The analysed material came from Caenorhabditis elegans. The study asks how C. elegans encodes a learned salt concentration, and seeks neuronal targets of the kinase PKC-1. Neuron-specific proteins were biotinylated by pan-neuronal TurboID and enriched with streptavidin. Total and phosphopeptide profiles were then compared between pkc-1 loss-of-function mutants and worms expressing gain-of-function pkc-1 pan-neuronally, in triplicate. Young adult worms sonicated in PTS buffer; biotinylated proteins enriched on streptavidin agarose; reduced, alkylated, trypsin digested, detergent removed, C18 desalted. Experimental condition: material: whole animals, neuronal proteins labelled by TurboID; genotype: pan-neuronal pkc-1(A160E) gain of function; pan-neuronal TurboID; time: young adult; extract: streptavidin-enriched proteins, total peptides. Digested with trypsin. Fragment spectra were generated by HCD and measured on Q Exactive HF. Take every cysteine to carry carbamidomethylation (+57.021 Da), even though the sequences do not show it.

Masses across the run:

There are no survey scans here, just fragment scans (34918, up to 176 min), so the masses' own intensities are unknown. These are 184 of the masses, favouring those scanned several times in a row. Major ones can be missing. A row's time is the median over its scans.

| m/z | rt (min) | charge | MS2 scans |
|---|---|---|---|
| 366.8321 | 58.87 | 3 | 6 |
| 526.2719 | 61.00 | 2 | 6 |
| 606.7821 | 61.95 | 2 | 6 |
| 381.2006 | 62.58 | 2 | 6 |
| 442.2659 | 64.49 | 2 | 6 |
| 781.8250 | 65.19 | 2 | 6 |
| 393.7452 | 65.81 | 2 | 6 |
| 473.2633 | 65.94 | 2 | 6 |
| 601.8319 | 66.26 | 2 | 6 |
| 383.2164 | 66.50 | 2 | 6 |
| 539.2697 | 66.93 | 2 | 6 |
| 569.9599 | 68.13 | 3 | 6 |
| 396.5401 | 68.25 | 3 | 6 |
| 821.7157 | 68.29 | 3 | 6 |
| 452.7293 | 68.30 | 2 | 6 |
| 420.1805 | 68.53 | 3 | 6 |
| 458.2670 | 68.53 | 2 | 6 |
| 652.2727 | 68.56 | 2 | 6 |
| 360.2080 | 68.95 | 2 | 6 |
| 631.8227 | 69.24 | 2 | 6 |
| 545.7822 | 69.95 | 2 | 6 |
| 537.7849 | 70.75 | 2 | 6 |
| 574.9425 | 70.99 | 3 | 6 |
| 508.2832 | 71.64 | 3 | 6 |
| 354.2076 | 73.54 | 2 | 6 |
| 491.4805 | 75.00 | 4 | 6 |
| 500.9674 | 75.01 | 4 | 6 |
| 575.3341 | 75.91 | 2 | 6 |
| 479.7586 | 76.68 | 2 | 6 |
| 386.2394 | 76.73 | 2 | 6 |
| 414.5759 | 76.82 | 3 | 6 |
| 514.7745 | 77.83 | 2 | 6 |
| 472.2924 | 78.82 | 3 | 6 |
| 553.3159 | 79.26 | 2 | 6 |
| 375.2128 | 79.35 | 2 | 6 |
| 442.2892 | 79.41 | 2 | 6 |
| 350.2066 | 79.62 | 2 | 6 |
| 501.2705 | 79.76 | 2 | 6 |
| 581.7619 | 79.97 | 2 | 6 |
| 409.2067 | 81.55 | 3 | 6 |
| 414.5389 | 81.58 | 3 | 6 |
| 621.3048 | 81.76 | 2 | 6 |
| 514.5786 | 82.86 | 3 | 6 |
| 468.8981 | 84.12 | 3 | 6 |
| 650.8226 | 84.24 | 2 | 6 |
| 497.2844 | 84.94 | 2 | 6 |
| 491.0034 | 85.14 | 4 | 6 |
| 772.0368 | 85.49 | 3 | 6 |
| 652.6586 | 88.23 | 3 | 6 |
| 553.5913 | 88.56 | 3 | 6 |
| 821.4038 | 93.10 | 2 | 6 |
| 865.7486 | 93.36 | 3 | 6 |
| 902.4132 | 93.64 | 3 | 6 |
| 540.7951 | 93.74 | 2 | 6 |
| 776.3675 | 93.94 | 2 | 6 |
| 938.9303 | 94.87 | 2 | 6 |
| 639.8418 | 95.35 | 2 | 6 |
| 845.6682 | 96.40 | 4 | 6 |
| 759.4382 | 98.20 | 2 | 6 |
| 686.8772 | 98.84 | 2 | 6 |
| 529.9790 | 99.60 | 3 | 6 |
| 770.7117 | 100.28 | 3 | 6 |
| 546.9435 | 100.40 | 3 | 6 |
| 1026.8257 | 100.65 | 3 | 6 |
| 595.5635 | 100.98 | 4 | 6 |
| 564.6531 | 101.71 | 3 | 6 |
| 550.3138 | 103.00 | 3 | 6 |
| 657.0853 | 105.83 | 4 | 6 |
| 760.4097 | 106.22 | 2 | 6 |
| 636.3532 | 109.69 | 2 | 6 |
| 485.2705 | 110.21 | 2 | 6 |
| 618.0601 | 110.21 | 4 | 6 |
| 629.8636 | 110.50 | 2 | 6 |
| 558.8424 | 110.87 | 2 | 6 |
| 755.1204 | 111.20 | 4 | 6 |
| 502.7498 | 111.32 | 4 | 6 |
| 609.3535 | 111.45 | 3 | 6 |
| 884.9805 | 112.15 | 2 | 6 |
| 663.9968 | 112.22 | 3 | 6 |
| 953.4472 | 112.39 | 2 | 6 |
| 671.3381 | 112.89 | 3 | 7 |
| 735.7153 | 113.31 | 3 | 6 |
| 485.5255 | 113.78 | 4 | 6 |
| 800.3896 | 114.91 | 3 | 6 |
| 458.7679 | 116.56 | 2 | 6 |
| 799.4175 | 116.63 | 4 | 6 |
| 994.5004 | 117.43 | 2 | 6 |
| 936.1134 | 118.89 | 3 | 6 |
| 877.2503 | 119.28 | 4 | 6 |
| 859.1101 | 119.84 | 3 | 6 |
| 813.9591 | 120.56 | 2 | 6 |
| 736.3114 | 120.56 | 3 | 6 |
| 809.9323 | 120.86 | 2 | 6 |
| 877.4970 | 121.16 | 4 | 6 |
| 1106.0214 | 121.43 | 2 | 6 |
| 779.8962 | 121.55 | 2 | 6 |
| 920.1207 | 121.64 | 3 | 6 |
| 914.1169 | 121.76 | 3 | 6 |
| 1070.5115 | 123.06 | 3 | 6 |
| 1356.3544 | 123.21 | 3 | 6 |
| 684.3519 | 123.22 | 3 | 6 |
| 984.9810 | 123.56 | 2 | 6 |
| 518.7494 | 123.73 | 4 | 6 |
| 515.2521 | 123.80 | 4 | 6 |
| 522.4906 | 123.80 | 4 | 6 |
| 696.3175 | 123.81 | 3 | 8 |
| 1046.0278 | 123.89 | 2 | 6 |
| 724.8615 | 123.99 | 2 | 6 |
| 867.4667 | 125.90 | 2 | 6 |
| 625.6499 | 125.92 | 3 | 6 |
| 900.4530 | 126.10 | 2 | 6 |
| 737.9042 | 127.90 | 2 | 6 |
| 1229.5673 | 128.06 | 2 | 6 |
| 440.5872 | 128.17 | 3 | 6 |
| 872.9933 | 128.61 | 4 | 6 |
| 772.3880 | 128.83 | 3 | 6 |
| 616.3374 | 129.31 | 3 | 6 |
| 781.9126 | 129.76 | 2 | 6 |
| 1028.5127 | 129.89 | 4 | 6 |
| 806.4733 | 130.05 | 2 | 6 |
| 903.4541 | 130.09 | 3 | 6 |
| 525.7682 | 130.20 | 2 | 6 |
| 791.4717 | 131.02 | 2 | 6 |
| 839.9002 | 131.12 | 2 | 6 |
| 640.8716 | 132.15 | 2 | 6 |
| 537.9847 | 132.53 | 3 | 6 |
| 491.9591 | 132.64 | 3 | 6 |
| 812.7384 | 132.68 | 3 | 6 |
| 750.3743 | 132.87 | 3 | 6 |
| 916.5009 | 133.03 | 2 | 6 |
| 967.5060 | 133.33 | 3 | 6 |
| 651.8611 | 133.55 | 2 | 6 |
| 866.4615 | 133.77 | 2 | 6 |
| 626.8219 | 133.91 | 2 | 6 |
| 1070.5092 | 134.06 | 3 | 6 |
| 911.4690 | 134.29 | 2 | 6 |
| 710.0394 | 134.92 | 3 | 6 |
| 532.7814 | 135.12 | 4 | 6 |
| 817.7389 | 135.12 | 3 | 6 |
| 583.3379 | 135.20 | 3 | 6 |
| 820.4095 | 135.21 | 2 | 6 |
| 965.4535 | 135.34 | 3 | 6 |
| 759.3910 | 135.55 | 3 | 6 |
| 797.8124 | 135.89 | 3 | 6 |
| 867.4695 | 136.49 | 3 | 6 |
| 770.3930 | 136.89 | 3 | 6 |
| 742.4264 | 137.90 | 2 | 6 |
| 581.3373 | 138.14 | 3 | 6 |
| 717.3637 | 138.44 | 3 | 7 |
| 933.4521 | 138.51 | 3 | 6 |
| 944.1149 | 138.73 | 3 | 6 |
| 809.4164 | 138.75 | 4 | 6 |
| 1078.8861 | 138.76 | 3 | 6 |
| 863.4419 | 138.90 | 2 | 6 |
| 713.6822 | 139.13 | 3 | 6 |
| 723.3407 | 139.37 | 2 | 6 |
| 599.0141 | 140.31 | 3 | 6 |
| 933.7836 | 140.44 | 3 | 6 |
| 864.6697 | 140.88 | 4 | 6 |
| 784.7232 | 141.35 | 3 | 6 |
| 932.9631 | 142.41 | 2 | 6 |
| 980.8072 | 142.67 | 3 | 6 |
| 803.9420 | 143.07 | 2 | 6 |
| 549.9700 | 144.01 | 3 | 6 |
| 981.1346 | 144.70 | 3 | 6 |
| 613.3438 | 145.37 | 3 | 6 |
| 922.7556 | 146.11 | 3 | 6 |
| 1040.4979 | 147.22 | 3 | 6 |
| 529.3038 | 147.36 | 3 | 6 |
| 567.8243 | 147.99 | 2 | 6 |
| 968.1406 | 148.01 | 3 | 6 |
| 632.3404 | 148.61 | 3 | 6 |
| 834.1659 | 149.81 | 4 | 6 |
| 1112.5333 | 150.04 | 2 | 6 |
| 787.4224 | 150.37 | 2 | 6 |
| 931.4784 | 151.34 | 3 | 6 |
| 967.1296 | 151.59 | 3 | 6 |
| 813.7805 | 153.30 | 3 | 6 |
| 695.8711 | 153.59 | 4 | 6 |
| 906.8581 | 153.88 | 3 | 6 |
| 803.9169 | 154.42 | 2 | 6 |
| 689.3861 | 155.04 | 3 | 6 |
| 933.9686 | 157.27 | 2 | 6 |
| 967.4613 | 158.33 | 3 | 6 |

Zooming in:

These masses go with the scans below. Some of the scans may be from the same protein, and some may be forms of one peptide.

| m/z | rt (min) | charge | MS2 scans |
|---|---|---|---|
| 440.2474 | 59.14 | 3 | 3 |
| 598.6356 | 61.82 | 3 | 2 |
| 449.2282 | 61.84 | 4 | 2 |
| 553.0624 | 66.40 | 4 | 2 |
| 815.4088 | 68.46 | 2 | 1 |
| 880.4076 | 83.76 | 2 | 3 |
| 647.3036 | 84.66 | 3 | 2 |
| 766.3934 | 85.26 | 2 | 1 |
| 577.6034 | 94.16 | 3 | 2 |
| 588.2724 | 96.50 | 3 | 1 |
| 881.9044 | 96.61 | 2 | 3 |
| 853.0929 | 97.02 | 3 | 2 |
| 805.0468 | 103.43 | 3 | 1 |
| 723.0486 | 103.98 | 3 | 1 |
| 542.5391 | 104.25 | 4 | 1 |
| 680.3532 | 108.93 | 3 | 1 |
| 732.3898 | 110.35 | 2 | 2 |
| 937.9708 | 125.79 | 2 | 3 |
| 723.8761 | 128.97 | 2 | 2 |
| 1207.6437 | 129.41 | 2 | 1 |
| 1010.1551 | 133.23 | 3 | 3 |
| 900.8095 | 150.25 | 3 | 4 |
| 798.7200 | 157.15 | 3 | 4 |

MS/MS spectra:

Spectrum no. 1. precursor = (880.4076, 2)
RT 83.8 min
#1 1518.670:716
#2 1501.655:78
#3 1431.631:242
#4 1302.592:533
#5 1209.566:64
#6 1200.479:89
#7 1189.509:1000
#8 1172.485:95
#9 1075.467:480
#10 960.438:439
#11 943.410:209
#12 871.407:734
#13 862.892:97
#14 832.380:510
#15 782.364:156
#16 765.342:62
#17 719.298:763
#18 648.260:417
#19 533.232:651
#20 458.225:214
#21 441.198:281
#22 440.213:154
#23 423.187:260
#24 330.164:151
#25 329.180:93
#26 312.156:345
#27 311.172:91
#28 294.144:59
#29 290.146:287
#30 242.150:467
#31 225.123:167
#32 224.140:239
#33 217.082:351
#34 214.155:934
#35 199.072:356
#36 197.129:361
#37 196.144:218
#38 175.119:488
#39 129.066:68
Interpretation: QLSELNDQLADNEDR
Reliability: 0.99
Close rivals: -
Annotation: 175.119 = y(1), 199.072 = int(SE-H2O), 214.155 = a(2), 217.082 = int(SE), 224.140 = b(2)-H2O, 225.123 = b(2)-NH3, 242.150 = b(2), 290.146 = y(2), 311.172 = b(3)-H2O, 312.156 = b(3)-NH3, 329.180 = b(3), 330.164 = int(LSE), 440.213 = b(4)-H2O, 441.198 = b(4)-NH3, 458.225 = b(4), 533.232 = y(4), 648.260 = y(5), 719.298 = y(6), 782.364 = b(7)-H2O, 832.380 = y(7), 871.407 = parent-H2O++, 943.410 = y(8)-NH3, 960.438 = y(8), 1075.467 = y(9), 1172.485 = y(10)-NH3, 1189.509 = y(10), 1209.566 = b(11)-H2O, 1302.592 = y(11), 1431.631 = y(12), 1518.670 = y(13)

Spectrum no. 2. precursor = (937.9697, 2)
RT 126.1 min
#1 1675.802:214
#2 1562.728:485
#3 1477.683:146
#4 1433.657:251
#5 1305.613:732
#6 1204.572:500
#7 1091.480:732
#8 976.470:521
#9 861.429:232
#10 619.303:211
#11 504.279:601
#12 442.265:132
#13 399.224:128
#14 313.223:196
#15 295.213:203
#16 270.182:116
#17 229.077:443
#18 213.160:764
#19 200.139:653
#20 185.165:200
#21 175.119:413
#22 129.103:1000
Interpretation: AKLEQTLDDLEDSLER
Reliability: 0.99
Close rivals: -
Annotation: 175.119 = y(1), 200.139 = b(2), 295.213 = b(3)-H2O, 313.223 = b(3), 442.265 = b(4), 504.279 = y(4), 619.303 = y(5), 861.429 = y(7), 1091.480 = y(9), 1204.572 = y(10), 1305.613 = y(11), 1562.728 = y(13), 1675.802 = y(14)

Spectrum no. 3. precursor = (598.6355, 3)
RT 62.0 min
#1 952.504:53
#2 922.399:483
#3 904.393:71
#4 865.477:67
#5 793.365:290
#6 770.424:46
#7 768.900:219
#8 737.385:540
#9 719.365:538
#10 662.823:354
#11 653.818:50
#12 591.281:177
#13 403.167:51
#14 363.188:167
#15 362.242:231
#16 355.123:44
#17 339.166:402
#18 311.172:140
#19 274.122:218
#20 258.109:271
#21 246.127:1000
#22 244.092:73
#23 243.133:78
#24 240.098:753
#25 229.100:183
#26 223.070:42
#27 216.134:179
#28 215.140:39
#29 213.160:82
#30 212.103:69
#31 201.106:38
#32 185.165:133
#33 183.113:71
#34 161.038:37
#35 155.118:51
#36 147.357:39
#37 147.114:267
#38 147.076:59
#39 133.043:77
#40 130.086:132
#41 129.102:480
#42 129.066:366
Interpretation: EQVLEDQSKPYDSKK
Reliability: 0.99
Close rivals: -
Annotation: 129.102 = y(1)-H2O, 130.086 = y(1)-NH3, 147.114 = y(1), 185.165 = int(VL-CO), 213.160 = int(VL), 215.140 = int(LE-CO), 216.134 = int(SK), 240.098 = b(2)-H2O, 243.133 = int(LE), 244.092 = int(DQ), 258.109 = b(2), 339.166 = b(3)-H2O, 362.242 = y(3), 591.281 = int(PYDSK), 653.818 = y(11)-H2O++, 662.823 = y(11)++, 719.365 = y(12)++, 737.385 = y(6), 768.900 = y(13)++, 865.477 = y(7), 952.504 = y(8)

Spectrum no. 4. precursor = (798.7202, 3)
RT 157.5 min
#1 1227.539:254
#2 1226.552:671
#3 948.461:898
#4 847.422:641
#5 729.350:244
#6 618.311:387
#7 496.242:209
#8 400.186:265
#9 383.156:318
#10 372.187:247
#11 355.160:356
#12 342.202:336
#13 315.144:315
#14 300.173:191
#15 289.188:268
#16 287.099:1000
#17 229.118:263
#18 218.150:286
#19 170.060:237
Interpretation: GNDLLVEIWQDYTTQEEAAAK
Reliability: 0.90
Close rivals: -
Annotation: 218.150 = y(2), 229.118 = int(DL), 287.099 = b(3), 289.188 = y(3), 300.173 = int(IW), 315.144 = int(WQ), 342.202 = int(DLL), 372.187 = a(4), 383.156 = b(4)-NH3, 400.186 = b(4), 496.242 = b(5)-NH3, 618.311 = y(6), 729.350 = y(7)-NH3, 847.422 = y(8), 948.461 = y(9), 1226.552 = y(11)

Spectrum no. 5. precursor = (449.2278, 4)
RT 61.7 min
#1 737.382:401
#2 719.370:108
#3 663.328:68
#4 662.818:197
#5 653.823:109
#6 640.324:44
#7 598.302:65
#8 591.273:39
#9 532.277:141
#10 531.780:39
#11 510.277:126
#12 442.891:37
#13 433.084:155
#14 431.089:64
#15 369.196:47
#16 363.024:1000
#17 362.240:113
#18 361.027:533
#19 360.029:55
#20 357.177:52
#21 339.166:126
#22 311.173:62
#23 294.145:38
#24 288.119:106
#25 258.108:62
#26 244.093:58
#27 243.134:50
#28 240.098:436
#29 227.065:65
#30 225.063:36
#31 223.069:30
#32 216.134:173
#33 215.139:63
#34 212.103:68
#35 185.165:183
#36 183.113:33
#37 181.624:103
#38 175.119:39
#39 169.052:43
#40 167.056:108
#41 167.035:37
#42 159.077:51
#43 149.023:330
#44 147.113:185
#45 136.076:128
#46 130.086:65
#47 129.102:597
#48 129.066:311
Same neutral mass as scan 3, in a different charge state and at about the same time. Shared peaks include that scan's b(2), y(1), y(3), y(6), y(11)++ and y(12)++.
Interpretation: EQVLEDQSKPYDSKK
Reliability: 0.99
Close rivals: -
Annotation: 129.102 = y(1)-H2O, 130.086 = y(1)-NH3, 136.076 = immonium Y, 147.113 = y(1), 181.624 = y(3)++, 240.098 = b(2)-H2O, 258.108 = b(2), 339.166 = b(3)-H2O, 357.177 = b(3), 362.240 = y(3), 369.196 = y(6)++, 531.780 = y(9)-H2O++, 532.277 = y(9)-NH3++, 598.302 = y(10)++, 640.324 = y(5), 653.823 = y(11)-H2O++, 662.818 = y(11)++, 719.370 = y(12)++, 737.382 = y(6)

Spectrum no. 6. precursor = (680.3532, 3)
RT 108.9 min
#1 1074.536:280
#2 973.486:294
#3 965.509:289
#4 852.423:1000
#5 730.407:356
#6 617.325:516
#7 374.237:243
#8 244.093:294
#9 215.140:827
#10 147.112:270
Interpretation: KHTDAVAELTDQLDQLNK
Reliability: 0.90
Close rivals: -
Annotation: 147.112 = y(1), 215.140 = int(LT), 244.093 = int(DQ), 374.237 = y(3), 617.325 = y(5), 730.407 = y(6), 852.423 = b(8), 965.509 = b(9), 973.486 = y(8), 1074.536 = y(9)

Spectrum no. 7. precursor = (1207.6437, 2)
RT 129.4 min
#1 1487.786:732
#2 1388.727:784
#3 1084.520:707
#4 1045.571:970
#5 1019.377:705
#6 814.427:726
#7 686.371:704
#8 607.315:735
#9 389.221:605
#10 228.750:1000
Interpretation: KVTLEDQIVQTNPVLEAFGNAK
Reliability: 0.90
Close rivals: -
Annotation: 389.221 = y(4), 607.315 = y(6), 686.371 = b(6), 814.427 = b(7), 1045.571 = y(10), 1388.727 = y(13), 1487.786 = y(14)

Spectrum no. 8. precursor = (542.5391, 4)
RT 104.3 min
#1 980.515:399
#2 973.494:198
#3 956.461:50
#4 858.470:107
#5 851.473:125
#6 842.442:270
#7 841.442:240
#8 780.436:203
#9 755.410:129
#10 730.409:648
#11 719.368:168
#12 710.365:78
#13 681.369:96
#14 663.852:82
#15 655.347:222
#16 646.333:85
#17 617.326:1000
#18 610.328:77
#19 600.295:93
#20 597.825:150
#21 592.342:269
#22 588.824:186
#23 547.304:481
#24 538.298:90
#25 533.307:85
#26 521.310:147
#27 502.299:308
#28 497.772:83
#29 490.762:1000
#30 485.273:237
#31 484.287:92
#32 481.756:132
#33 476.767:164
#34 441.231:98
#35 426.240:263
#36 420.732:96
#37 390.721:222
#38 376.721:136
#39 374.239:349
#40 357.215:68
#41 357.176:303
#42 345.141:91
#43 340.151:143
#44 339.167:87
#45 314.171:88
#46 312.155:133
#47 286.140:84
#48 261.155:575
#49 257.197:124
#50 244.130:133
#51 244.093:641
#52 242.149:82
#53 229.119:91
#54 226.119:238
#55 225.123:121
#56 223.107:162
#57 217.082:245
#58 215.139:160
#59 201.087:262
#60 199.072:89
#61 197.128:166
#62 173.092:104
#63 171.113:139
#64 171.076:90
Relative to scan 6, this peptide measures about 128.09 Da heavier. The peaks in common include scan 6's y(3), y(5), y(6) and y(8). Shifted by that mass: that scan's b(8) to 980.515 (b(9) here).
Interpretation: KKHTDAVAELTDQLDQLNK
Reliability: 0.99
Close rivals: -
Annotation: 171.113 = int(AV), 173.092 = int(AE-CO), 197.128 = int(LT-H2O), 199.072 = int(TD-H2O), 201.087 = int(AE), 215.139 = int(LT), 217.082 = int(TD), 229.119 = int(LD), 242.149 = int(QL), 244.093 = int(DQ), 244.130 = y(2)-NH3, 257.197 = b(2), 261.155 = y(2), 286.140 = int(DAV), 314.171 = int(AEL), 345.141 = int(TDQ), 357.176 = int(DQL), 357.215 = y(3)-NH3, 374.239 = y(3), 390.721 = b(7)++, 420.732 = y(7)-H2O++, 426.240 = b(8)++, 481.756 = b(9)-H2O++, 484.287 = y(4)-H2O, 485.273 = y(4)-NH3, 490.762 = b(9)++, 502.299 = y(4), 538.298 = b(10)-H2O++, 547.304 = b(10)++, 588.824 = b(11)-H2O++, 597.825 = b(11)++, 600.295 = y(5)-NH3, 610.328 = b(5), 617.326 = y(5), 646.333 = b(12)-H2O++, 655.347 = b(12)++, 681.369 = b(6), 710.365 = b(13)-H2O++, 719.368 = b(13)++, 730.409 = y(6), 780.436 = b(7), 841.442 = y(7)-NH3, 851.473 = b(8), 858.470 = y(7), 956.461 = y(8)-NH3, 973.494 = y(8), 980.515 = b(9)

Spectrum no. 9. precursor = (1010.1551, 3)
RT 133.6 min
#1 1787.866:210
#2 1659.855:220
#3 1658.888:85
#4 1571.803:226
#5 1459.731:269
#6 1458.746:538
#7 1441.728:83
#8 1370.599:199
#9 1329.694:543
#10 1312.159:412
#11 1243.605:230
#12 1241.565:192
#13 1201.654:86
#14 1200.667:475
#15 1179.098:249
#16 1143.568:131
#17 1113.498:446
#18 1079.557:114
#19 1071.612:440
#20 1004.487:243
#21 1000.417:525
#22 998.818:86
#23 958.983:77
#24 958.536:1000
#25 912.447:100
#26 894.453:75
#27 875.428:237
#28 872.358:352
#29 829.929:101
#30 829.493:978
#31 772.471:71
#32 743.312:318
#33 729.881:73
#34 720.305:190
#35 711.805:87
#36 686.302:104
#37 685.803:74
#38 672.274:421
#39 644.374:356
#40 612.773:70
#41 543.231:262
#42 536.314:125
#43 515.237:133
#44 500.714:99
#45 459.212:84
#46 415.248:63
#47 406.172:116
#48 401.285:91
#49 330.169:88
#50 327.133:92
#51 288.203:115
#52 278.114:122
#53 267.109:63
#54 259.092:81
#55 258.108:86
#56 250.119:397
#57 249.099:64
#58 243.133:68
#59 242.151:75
Interpretation: NYQHEAEQLQESLEEEIEGKNEILR
Reliability: 0.99
Close rivals: -
Annotation: 242.151 = int(QL), 243.133 = int(LE), 249.099 = int(HE-H2O), 250.119 = a(2), 258.108 = int(EQ), 259.092 = int(EE), 267.109 = int(HE), 278.114 = b(2), 288.203 = y(2), 401.285 = y(3), 406.172 = b(3), 415.248 = y(7)++, 459.212 = int(ESLE), 500.714 = b(8)++, 515.237 = a(4), 536.314 = y(9)++, 543.231 = b(4), 612.773 = b(10)-NH3++, 644.374 = y(5), 672.274 = b(5), 685.803 = b(11)++, 686.302 = b(11)++ isotope, 720.305 = b(12)-H2O++, 729.881 = y(12)++, 743.312 = b(6), 772.471 = y(6), 829.493 = y(7), 829.929 = y(14)++, 872.358 = b(7), 894.453 = y(15)++, 958.536 = y(8), 1000.417 = b(8), 1004.487 = parent-NH3+++, 1071.612 = y(9), 1113.498 = b(9), 1143.568 = y(19)++, 1179.098 = y(20)++, 1200.667 = y(10), 1241.565 = b(10), 1243.605 = y(21)++, 1312.159 = y(22)++, 1329.694 = y(11), 1370.599 = b(11), 1441.728 = y(12)-NH3, 1458.746 = y(12), 1571.803 = y(13), 1658.888 = y(14)

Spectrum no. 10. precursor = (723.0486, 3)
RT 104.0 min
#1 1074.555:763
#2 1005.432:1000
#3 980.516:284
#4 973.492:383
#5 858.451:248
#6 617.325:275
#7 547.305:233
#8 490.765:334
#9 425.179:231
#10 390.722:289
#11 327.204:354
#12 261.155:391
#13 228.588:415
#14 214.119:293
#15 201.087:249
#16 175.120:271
The same neutral mass as scan 8, in a different charge state and at about the same time. The peaks in common include that scan's b(7)++, b(9), b(9)++, b(10)++, y(2), y(5) and y(8).
Interpretation: KKHTDAVAELTDQLDQLNK
Reliability: 0.90
Close rivals: -
Annotation: 201.087 = int(AE), 261.155 = y(2), 390.722 = b(7)++, 425.179 = int(HTDA), 490.765 = b(9)++, 547.305 = b(10)++, 617.325 = y(5), 973.492 = y(8), 980.516 = b(9), 1074.555 = y(9)

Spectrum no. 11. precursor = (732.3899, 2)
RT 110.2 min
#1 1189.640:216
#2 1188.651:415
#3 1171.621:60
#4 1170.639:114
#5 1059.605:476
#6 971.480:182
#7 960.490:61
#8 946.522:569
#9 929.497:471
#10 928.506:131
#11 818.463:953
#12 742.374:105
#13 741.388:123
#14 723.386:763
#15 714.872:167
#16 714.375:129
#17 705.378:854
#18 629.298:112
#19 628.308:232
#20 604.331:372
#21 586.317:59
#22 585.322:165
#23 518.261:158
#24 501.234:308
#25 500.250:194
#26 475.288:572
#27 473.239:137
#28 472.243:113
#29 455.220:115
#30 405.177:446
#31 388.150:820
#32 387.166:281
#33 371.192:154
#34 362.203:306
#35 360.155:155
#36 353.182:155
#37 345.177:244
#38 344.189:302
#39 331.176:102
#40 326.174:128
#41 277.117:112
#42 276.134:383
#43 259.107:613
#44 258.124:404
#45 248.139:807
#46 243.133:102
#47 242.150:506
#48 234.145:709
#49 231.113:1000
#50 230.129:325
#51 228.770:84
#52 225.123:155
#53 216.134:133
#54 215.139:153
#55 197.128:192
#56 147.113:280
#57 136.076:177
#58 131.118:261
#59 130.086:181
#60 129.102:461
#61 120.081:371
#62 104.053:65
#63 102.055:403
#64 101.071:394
Interpretation: QFELQLTELQSK
Reliability: 0.99
Close rivals: -
Annotation: 101.071 = a(1), 102.055 = immonium E, 120.081 = immonium F, 129.102 = y(1)-H2O, 130.086 = y(1)-NH3, 147.113 = y(1), 197.128 = int(LT-H2O), 215.139 = int(LT), 216.134 = y(2)-H2O, 225.123 = int(EL-H2O), 234.145 = y(2), 242.150 = int(LQ), 243.133 = int(EL), 248.139 = a(2), 258.124 = b(2)-H2O, 259.107 = b(2)-NH3, 276.134 = b(2), 277.117 = int(FE), 345.177 = y(3)-NH3, 353.182 = int(ELQ-H2O), 362.203 = y(3), 371.192 = int(ELQ), 387.166 = b(3)-H2O, 388.150 = b(3)-NH3, 405.177 = b(3), 472.243 = int(QLTE), 475.288 = y(4), 500.250 = b(4)-H2O, 501.234 = b(4)-NH3, 518.261 = b(4), 586.317 = y(5)-H2O, 604.331 = y(5), 628.308 = b(5)-H2O, 629.298 = b(5)-NH3, 705.378 = y(6), 723.386 = parent-H2O++, 741.388 = b(6)-H2O, 742.374 = b(6)-NH3, 818.463 = y(7), 928.506 = y(8)-H2O, 929.497 = y(8)-NH3, 946.522 = y(8), 971.480 = b(8)-H2O, 1059.605 = y(9), 1170.639 = y(10)-H2O, 1171.621 = y(10)-NH3, 1188.651 = y(10)

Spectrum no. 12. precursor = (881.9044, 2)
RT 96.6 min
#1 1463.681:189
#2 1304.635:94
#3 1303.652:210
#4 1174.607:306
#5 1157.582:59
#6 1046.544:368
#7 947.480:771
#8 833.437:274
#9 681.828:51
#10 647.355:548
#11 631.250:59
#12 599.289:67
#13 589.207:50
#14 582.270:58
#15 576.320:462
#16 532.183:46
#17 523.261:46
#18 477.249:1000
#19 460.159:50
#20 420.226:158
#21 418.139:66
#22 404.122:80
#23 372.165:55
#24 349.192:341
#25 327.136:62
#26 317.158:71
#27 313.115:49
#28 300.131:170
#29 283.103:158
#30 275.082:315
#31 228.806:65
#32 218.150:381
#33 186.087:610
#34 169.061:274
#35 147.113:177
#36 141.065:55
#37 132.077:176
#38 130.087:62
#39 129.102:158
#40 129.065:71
Interpretation: GQNCEQVNWAVGAMAK
Reliability: 0.99
Close rivals: -
Annotation: 129.065 = int(GA), 129.102 = y(1)-H2O, 130.087 = y(1)-NH3, 147.113 = y(1), 169.061 = b(2)-NH3, 186.087 = b(2), 218.150 = y(2), 275.082 = int(NC), 283.103 = b(3)-NH3, 300.131 = b(3), 349.192 = y(3), 372.165 = int(NWA), 404.122 = int(NCE), 418.139 = int(CEQ), 420.226 = y(4), 460.159 = b(4), 477.249 = y(5), 532.183 = int(QNCE), 576.320 = y(6), 589.207 = b(5), 647.355 = y(7), 833.437 = y(8), 947.480 = y(9), 1046.544 = y(10), 1157.582 = y(11)-NH3, 1174.607 = y(11), 1303.652 = y(12), 1463.681 = y(13)

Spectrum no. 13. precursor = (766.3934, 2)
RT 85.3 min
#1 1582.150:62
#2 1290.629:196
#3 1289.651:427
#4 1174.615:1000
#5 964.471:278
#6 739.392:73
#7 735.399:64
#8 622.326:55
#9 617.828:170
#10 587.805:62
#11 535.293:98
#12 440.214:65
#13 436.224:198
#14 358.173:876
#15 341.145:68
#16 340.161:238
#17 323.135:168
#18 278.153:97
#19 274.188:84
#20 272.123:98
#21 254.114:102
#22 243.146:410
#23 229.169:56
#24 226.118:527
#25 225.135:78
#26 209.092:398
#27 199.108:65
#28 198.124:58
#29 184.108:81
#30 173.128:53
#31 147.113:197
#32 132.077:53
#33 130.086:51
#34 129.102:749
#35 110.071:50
Interpretation: NKDPLNDTVVSAMK
Reliability: 0.99
Close rivals: -
Annotation: 129.102 = y(1)-H2O, 130.086 = y(1)-NH3, 147.113 = y(1), 225.135 = b(2)-H2O, 226.118 = b(2)-NH3, 243.146 = b(2), 278.153 = y(2), 340.161 = b(3)-H2O, 341.145 = b(3)-NH3, 358.173 = b(3), 436.224 = y(4), 440.214 = int(DPLN), 535.293 = y(5), 587.805 = y(11)++, 735.399 = y(7), 964.471 = y(9), 1174.615 = y(11), 1289.651 = y(12)

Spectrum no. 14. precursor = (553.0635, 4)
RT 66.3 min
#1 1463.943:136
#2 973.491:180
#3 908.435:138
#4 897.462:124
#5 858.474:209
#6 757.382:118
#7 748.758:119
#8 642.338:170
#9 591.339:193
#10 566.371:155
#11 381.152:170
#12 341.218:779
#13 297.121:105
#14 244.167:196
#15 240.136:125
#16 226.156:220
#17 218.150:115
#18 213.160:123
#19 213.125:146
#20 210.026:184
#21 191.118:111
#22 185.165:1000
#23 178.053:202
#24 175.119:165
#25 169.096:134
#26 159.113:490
Interpretation: LVDQHLGKHPNFEKPKPPK
Reliability: 0.90
Close rivals: -
Annotation: 185.165 = a(2), 213.160 = b(2), 226.156 = y(2)-H2O, 244.167 = y(2), 341.218 = y(3), 381.152 = int(DQH), 566.371 = y(5), 591.339 = y(10)++

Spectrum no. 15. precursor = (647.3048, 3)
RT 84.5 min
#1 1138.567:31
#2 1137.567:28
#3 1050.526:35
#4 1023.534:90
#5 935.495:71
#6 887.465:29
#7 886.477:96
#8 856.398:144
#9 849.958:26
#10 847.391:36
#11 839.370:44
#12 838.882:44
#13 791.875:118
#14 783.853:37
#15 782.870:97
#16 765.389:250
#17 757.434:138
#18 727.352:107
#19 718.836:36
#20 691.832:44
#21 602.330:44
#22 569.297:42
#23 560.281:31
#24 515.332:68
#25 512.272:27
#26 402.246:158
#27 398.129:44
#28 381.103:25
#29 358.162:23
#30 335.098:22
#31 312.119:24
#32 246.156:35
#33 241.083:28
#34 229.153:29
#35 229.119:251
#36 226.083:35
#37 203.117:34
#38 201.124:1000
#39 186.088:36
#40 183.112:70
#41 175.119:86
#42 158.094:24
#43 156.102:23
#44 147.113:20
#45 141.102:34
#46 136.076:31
Interpretation: DLEEANMNHENQLGGLR
Reliability: 0.99
Close rivals: -
Annotation: 158.094 = y(1)-NH3, 175.119 = y(1), 186.088 = int(AN), 201.124 = a(2), 229.119 = b(2), 358.162 = b(3), 402.246 = y(4), 512.272 = y(9)++, 515.332 = y(5), 560.281 = y(10)-H2O++, 569.297 = y(10)++, 691.832 = y(12)++, 718.836 = y(13)-NH3++, 727.352 = y(13)++, 757.434 = y(7), 782.870 = y(14)-H2O++, 791.875 = y(14)++, 847.391 = y(15)-H2O++, 856.398 = y(15)++, 886.477 = y(8), 1023.534 = y(9), 1137.567 = y(10), 1138.567 = y(10) isotope

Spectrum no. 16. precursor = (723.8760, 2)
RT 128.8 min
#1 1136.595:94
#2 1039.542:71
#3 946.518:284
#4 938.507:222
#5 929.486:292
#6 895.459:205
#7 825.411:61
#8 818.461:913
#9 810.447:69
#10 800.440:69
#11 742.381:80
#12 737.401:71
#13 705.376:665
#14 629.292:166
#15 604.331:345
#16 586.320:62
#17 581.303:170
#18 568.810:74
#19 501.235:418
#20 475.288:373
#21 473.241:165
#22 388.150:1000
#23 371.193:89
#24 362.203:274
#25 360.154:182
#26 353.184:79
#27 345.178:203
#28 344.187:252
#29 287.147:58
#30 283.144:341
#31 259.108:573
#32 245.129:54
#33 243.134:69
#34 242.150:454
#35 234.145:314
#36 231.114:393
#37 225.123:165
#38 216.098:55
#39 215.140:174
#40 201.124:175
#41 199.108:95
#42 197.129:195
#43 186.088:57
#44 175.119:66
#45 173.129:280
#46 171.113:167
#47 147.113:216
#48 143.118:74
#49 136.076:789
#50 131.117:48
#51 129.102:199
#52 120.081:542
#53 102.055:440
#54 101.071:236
Against scan 11, this peptide measures about 17.03 Da lighter. Recurring here: scan 11's y(1), y(2), y(3), y(4), y(5), y(6), y(7) and y(8). Shifted by that mass: that scan's b(2) to 259.108, b(3) to 388.150, b(4) to 501.235.
Interpretation: [-17.0265]-QFELQLTELQSK
Reliability: 0.99
Close rivals: -
Annotation: 101.071 = immonium Q, 102.055 = immonium E, 120.081 = immonium F, 129.102 = y(1)-H2O, 147.113 = y(1), 197.129 = int(LT-H2O), 215.140 = int(LT), 216.098 = int(QS), 225.123 = int(EL-H2O), 231.114 = a(2), 234.145 = y(2), 242.150 = int(LQ), 243.134 = int(EL), 259.108 = b(2), 345.178 = y(3)-NH3, 353.184 = int(ELQ-H2O), 360.154 = a(3), 362.203 = y(3), 371.193 = int(ELQ), 388.150 = b(3), 473.241 = a(4), 475.288 = y(4), 501.235 = b(4), 586.320 = y(5)-H2O, 604.331 = y(5), 629.292 = b(5), 705.376 = y(6), 742.381 = b(6), 818.461 = y(7), 825.411 = b(7)-H2O, 929.486 = y(8)-NH3, 946.518 = y(8)

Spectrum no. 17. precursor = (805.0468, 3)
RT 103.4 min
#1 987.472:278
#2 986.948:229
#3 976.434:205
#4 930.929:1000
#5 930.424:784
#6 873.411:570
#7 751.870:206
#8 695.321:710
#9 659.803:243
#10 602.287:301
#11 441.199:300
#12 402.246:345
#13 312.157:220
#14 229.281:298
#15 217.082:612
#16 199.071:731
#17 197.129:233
Interpretation: [-17.0265]-QLSELNDQLADNEDRTADVQR
Reliability: 0.90
Close rivals: -
Annotation: 197.129 = a(2), 199.071 = int(SE-H2O), 217.082 = int(SE), 312.157 = b(3), 402.246 = y(3), 441.199 = b(4), 602.287 = y(10)++, 659.803 = y(11)++, 695.321 = y(12)++, 751.870 = y(13)++, 873.411 = y(15)++, 930.424 = y(16)++, 930.929 = y(16)++ isotope

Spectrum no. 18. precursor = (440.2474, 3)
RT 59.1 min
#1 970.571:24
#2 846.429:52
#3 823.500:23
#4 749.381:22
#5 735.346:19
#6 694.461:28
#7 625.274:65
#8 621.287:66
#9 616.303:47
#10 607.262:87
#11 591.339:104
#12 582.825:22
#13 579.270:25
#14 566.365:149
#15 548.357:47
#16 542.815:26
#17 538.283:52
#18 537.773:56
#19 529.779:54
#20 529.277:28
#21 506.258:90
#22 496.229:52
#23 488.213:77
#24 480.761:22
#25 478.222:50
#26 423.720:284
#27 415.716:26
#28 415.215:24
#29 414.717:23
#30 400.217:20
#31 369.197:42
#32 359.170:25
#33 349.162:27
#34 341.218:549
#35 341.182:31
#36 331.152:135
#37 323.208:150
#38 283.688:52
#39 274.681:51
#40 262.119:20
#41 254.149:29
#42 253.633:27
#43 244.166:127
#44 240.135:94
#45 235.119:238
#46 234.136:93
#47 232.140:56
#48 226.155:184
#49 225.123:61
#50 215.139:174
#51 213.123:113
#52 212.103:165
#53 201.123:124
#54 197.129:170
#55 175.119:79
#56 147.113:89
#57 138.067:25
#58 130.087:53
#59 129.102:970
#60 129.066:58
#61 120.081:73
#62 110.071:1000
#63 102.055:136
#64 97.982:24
Relative to scan 14, the neutral mass is about 890.50 Da lighter. Recurring here: that scan's y(2), y(3), y(5) and y(10)++.
Interpretation: HPNFEKPKPPK
Reliability: 0.99
Close rivals: -
Annotation: 102.055 = immonium E, 110.071 = immonium H, 120.081 = immonium F, 129.102 = y(1)-H2O, 130.087 = y(1)-NH3, 147.113 = y(1), 212.103 = int(PN), 226.155 = y(2)-H2O, 235.119 = b(2), 244.166 = y(2), 262.119 = int(NF), 283.688 = y(5)++, 323.208 = y(3)-H2O, 331.152 = b(3)-H2O, 341.218 = y(3), 349.162 = b(3), 359.170 = int(PNF), 478.222 = b(4)-H2O, 480.761 = b(8)-H2O++, 488.213 = int(PNFE), 496.229 = b(4), 529.277 = b(9)-H2O++, 529.779 = b(9)-NH3++, 538.283 = b(9)++, 542.815 = y(9)++, 566.365 = y(5), 582.825 = y(10)-NH3++, 591.339 = y(10)++, 607.262 = b(5)-H2O, 625.274 = b(5), 694.461 = y(6), 823.500 = y(7), 970.571 = y(8)
Probably co-isolated: EIDIPKDHHGR [z=3] - 175.119 = y(1), 232.140 = y(2), 369.197 = y(3), 506.258 = y(4), 621.287 = y(5), 749.381 = y(6), 846.429 = y(7)

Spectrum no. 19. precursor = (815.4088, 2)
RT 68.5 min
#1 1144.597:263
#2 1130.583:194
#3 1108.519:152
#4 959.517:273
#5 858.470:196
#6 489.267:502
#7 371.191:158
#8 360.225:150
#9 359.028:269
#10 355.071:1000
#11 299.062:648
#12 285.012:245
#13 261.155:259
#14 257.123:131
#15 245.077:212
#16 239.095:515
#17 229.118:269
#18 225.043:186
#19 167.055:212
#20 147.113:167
Interpretation: LDEQGGATAAQVEVNK
Reliability: 0.99
Close rivals: -
Annotation: 147.113 = y(1), 229.118 = b(2), 261.155 = y(2), 360.225 = y(3), 489.267 = y(4), 858.470 = y(8), 959.517 = y(9), 1144.597 = y(12)

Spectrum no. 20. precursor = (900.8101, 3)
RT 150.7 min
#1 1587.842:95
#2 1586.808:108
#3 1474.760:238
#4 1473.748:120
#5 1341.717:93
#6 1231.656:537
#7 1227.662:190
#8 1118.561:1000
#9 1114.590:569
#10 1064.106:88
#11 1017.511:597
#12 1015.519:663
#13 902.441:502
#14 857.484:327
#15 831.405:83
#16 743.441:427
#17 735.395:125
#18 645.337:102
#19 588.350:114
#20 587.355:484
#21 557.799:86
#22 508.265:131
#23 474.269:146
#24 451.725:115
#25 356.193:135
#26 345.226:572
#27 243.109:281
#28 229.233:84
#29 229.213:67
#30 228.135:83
Interpretation: KQSGMIDAALVLNQLTCNGVLEGIR
Reliability: 0.99
Close rivals: -
Annotation: 228.135 = int(LN), 243.109 = int(NQ), 345.226 = y(3), 356.193 = int(LNQ), 451.725 = b(9)++, 474.269 = y(4), 508.265 = b(10)++, 557.799 = b(11)++, 587.355 = y(5), 645.337 = b(6), 735.395 = b(14)++, 743.441 = y(7), 831.405 = b(8), 857.484 = y(8), 902.441 = b(9), 1015.519 = b(10), 1017.511 = y(9), 1114.590 = b(11), 1118.561 = y(10), 1227.662 = b(12), 1231.656 = y(11), 1341.717 = b(13), 1473.748 = y(13), 1586.808 = y(14)

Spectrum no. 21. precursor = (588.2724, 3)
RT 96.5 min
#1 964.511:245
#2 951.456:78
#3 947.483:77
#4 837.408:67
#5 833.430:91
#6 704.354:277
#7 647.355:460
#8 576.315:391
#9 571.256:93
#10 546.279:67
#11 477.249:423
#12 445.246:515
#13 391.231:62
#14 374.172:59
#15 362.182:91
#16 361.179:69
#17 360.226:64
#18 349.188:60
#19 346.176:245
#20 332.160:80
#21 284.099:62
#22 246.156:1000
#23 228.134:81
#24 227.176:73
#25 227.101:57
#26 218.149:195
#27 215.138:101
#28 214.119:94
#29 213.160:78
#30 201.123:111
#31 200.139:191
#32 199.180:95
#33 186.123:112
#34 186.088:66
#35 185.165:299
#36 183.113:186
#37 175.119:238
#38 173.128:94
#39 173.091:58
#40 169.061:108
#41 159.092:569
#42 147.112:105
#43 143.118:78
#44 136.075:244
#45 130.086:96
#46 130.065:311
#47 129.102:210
Same neutral mass as scan 12, in a different charge state and at about the same time. Recurring here: that scan's y(1), y(2), y(3), y(5), y(6), y(7), y(8) and y(9).
Interpretation: GQNCEQVNWAVGAMAK
Reliability: 0.99
Close rivals: -
Annotation: 129.102 = y(1)-H2O, 130.086 = y(1)-NH3, 147.112 = y(1), 159.092 = immonium W, 169.061 = b(2)-NH3, 186.088 = b(2), 200.139 = y(2)-H2O, 201.123 = y(2)-NH3, 218.149 = y(2), 228.134 = int(AVG), 332.160 = y(3)-NH3, 349.188 = y(3), 477.249 = y(5), 576.315 = y(6), 647.355 = y(7), 833.430 = y(8), 947.483 = y(9)

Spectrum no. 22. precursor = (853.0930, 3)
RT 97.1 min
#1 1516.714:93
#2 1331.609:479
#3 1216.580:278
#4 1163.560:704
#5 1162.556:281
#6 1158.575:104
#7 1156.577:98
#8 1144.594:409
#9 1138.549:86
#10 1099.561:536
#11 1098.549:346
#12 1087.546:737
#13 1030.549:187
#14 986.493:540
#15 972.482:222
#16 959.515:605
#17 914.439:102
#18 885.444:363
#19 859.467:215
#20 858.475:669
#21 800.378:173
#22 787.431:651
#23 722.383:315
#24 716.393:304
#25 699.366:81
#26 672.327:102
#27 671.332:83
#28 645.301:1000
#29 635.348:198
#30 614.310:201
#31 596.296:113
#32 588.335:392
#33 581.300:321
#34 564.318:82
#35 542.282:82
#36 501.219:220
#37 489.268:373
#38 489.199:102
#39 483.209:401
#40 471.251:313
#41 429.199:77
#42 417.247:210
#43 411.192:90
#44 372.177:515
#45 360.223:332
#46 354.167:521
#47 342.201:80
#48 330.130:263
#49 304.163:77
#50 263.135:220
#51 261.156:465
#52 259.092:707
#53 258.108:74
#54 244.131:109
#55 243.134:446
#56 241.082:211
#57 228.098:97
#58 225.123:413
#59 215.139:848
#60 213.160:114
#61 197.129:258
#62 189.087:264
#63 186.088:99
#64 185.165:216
Compared with scan 19, this peptide measures about 927.45 Da heavier. Shared peaks include that scan's y(2), y(3), y(4), y(8), y(9) and y(12). Shifted by that mass: that scan's b(2) to 1156.577 (b(10) here).
Interpretation: ELEELGEKLDEQGGATAAQVEVNK
Reliability: 0.99
Close rivals: -
Annotation: 186.088 = int(QG), 215.139 = a(2), 225.123 = b(2)-H2O, 241.082 = int(EE-H2O), 243.134 = b(2), 244.131 = y(2)-NH3, 258.108 = int(EQ), 259.092 = int(EE), 261.156 = y(2), 354.167 = b(3)-H2O, 360.223 = y(3), 372.177 = b(3), 429.199 = int(EELG), 471.251 = y(4)-H2O, 483.209 = b(4)-H2O, 489.268 = y(4), 501.219 = b(4), 588.335 = y(5), 596.296 = b(5)-H2O, 614.310 = b(5), 671.332 = b(6), 699.366 = y(6)-NH3, 716.393 = y(6), 787.431 = y(7), 800.378 = b(7), 858.475 = y(8), 959.515 = y(9), 972.482 = y(19)++, 1030.549 = y(10), 1138.549 = b(10)-H2O, 1144.594 = y(12), 1156.577 = b(10), 1516.714 = y(15)
Probably co-isolated: VIEEAPSSFVPPEM[+15.9949]R [z=2] - 213.160 = b(2), 342.201 = b(3), 542.282 = b(5), 645.301 = y(5), 1162.556 = y(10)

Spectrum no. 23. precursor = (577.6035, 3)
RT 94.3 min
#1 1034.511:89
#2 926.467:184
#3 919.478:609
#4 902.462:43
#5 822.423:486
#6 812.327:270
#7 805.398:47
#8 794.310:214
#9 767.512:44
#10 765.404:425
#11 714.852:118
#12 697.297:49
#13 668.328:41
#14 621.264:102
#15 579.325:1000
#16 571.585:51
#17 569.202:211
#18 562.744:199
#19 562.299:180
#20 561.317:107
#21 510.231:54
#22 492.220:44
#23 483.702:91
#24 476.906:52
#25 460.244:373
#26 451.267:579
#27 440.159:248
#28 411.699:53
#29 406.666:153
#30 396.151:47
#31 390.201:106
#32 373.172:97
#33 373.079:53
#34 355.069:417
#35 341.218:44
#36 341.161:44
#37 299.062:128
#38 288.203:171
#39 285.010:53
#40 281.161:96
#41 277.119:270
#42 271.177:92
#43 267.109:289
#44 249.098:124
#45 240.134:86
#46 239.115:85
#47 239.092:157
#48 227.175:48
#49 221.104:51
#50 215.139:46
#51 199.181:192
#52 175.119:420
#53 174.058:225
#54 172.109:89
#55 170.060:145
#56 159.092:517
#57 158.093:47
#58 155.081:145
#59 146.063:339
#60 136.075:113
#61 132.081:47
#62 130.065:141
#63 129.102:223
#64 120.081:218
Interpretation: [+42.0106]-MEHEKDPGWQYLR
Reliability: 0.99
Close rivals: -
Annotation: 136.075 = immonium Y, 146.063 = a(1), 155.081 = int(PG), 158.093 = y(1)-NH3, 159.092 = immonium W, 174.058 = b(1), 175.119 = y(1), 239.115 = int(EH-CO), 249.098 = int(EH-H2O), 267.109 = int(EH), 271.177 = y(2)-NH3, 288.203 = y(2), 341.161 = int(PGW), 373.172 = int(EKD), 396.151 = int(EHE), 406.666 = b(6)++, 440.159 = b(3), 451.267 = y(3), 460.244 = y(7)++, 476.906 = y(11)+++, 483.702 = b(8)++, 510.231 = int(HEKD), 561.317 = y(4)-H2O, 562.299 = y(4)-NH3, 569.202 = b(4), 579.325 = y(4), 697.297 = b(5), 714.852 = y(11)++, 765.404 = y(5), 794.310 = b(6)-H2O, 805.398 = y(6)-NH3, 812.327 = b(6), 822.423 = y(6), 919.478 = y(7), 1034.511 = y(8)

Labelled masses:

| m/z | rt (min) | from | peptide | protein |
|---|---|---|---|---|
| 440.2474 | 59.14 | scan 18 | HPNFEKPKPPK | unc-54 (or a close relative) |
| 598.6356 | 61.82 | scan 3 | EQVLEDQSKPYDSKK | unc-54 |
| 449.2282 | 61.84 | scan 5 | EQVLEDQSKPYDSKK | unc-54 |
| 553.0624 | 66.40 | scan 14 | LVDQHLGKHPNFEKPKPPK | unc-54 |
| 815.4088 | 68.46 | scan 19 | LDEQGGATAAQVEVNK | unc-54 |
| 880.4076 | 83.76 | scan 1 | QLSELNDQLADNEDR | unc-54 |
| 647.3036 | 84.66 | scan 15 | DLEEANMNHENQLGGLR | unc-54 |
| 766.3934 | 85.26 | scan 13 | NKDPLNDTVVSAMK | unc-54 |
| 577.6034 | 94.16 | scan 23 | [+42.0106]-MEHEKDPGWQYLR | unc-54 |
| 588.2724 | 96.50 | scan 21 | GQNCEQVNWAVGAMAK | unc-54 |
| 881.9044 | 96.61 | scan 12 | GQNCEQVNWAVGAMAK | unc-54 |
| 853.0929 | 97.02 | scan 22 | ELEELGEKLDEQGGATAAQVEVNK | unc-54 |
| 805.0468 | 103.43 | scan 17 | [-17.0265]-QLSELNDQLADNEDRTADVQR | unc-54 |
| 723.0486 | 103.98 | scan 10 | KKHTDAVAELTDQLDQLNK | unc-54 |
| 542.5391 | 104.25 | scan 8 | KKHTDAVAELTDQLDQLNK | unc-54 |
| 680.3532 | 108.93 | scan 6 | KHTDAVAELTDQLDQLNK | unc-54 |
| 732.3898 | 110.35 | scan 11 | QFELQLTELQSK | unc-54 |
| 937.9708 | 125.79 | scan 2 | AKLEQTLDDLEDSLER | unc-54 |
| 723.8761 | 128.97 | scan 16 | [-17.0265]-QFELQLTELQSK | unc-54 |
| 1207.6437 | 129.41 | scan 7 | KVTLEDQIVQTNPVLEAFGNAK | unc-54 (or a close relative) |
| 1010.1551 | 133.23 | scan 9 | NYQHEAEQLQESLEEEIEGKNEILR | unc-54 |
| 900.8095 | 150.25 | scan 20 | KQSGMIDAALVLNQLTCNGVLEGIR | unc-54 (or a close relative) |
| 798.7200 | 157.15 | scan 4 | GNDLLVEIWQDYTTQEEAAAK | unc-54 |

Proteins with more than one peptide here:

- Scans 1, 2, 3, 4, 5, 6, 7, 8, 9, 10, 11, 12, 13, 14, 15, 16, 17, 18, 19, 20, 21, 22 and 23: 19 peptides of Myosin-4 (unc-54, P02566). These scans cover residues 1-13, 17-31, 211-232, 412-427, 551-569, 597-610, 614-634, 686-710, 927-947, 1034-1049, 1151-1174, 1186-1221, 1260-1271 and 1344-1368 of its 1963 residues. 3 of the peptides could also come from a close relative.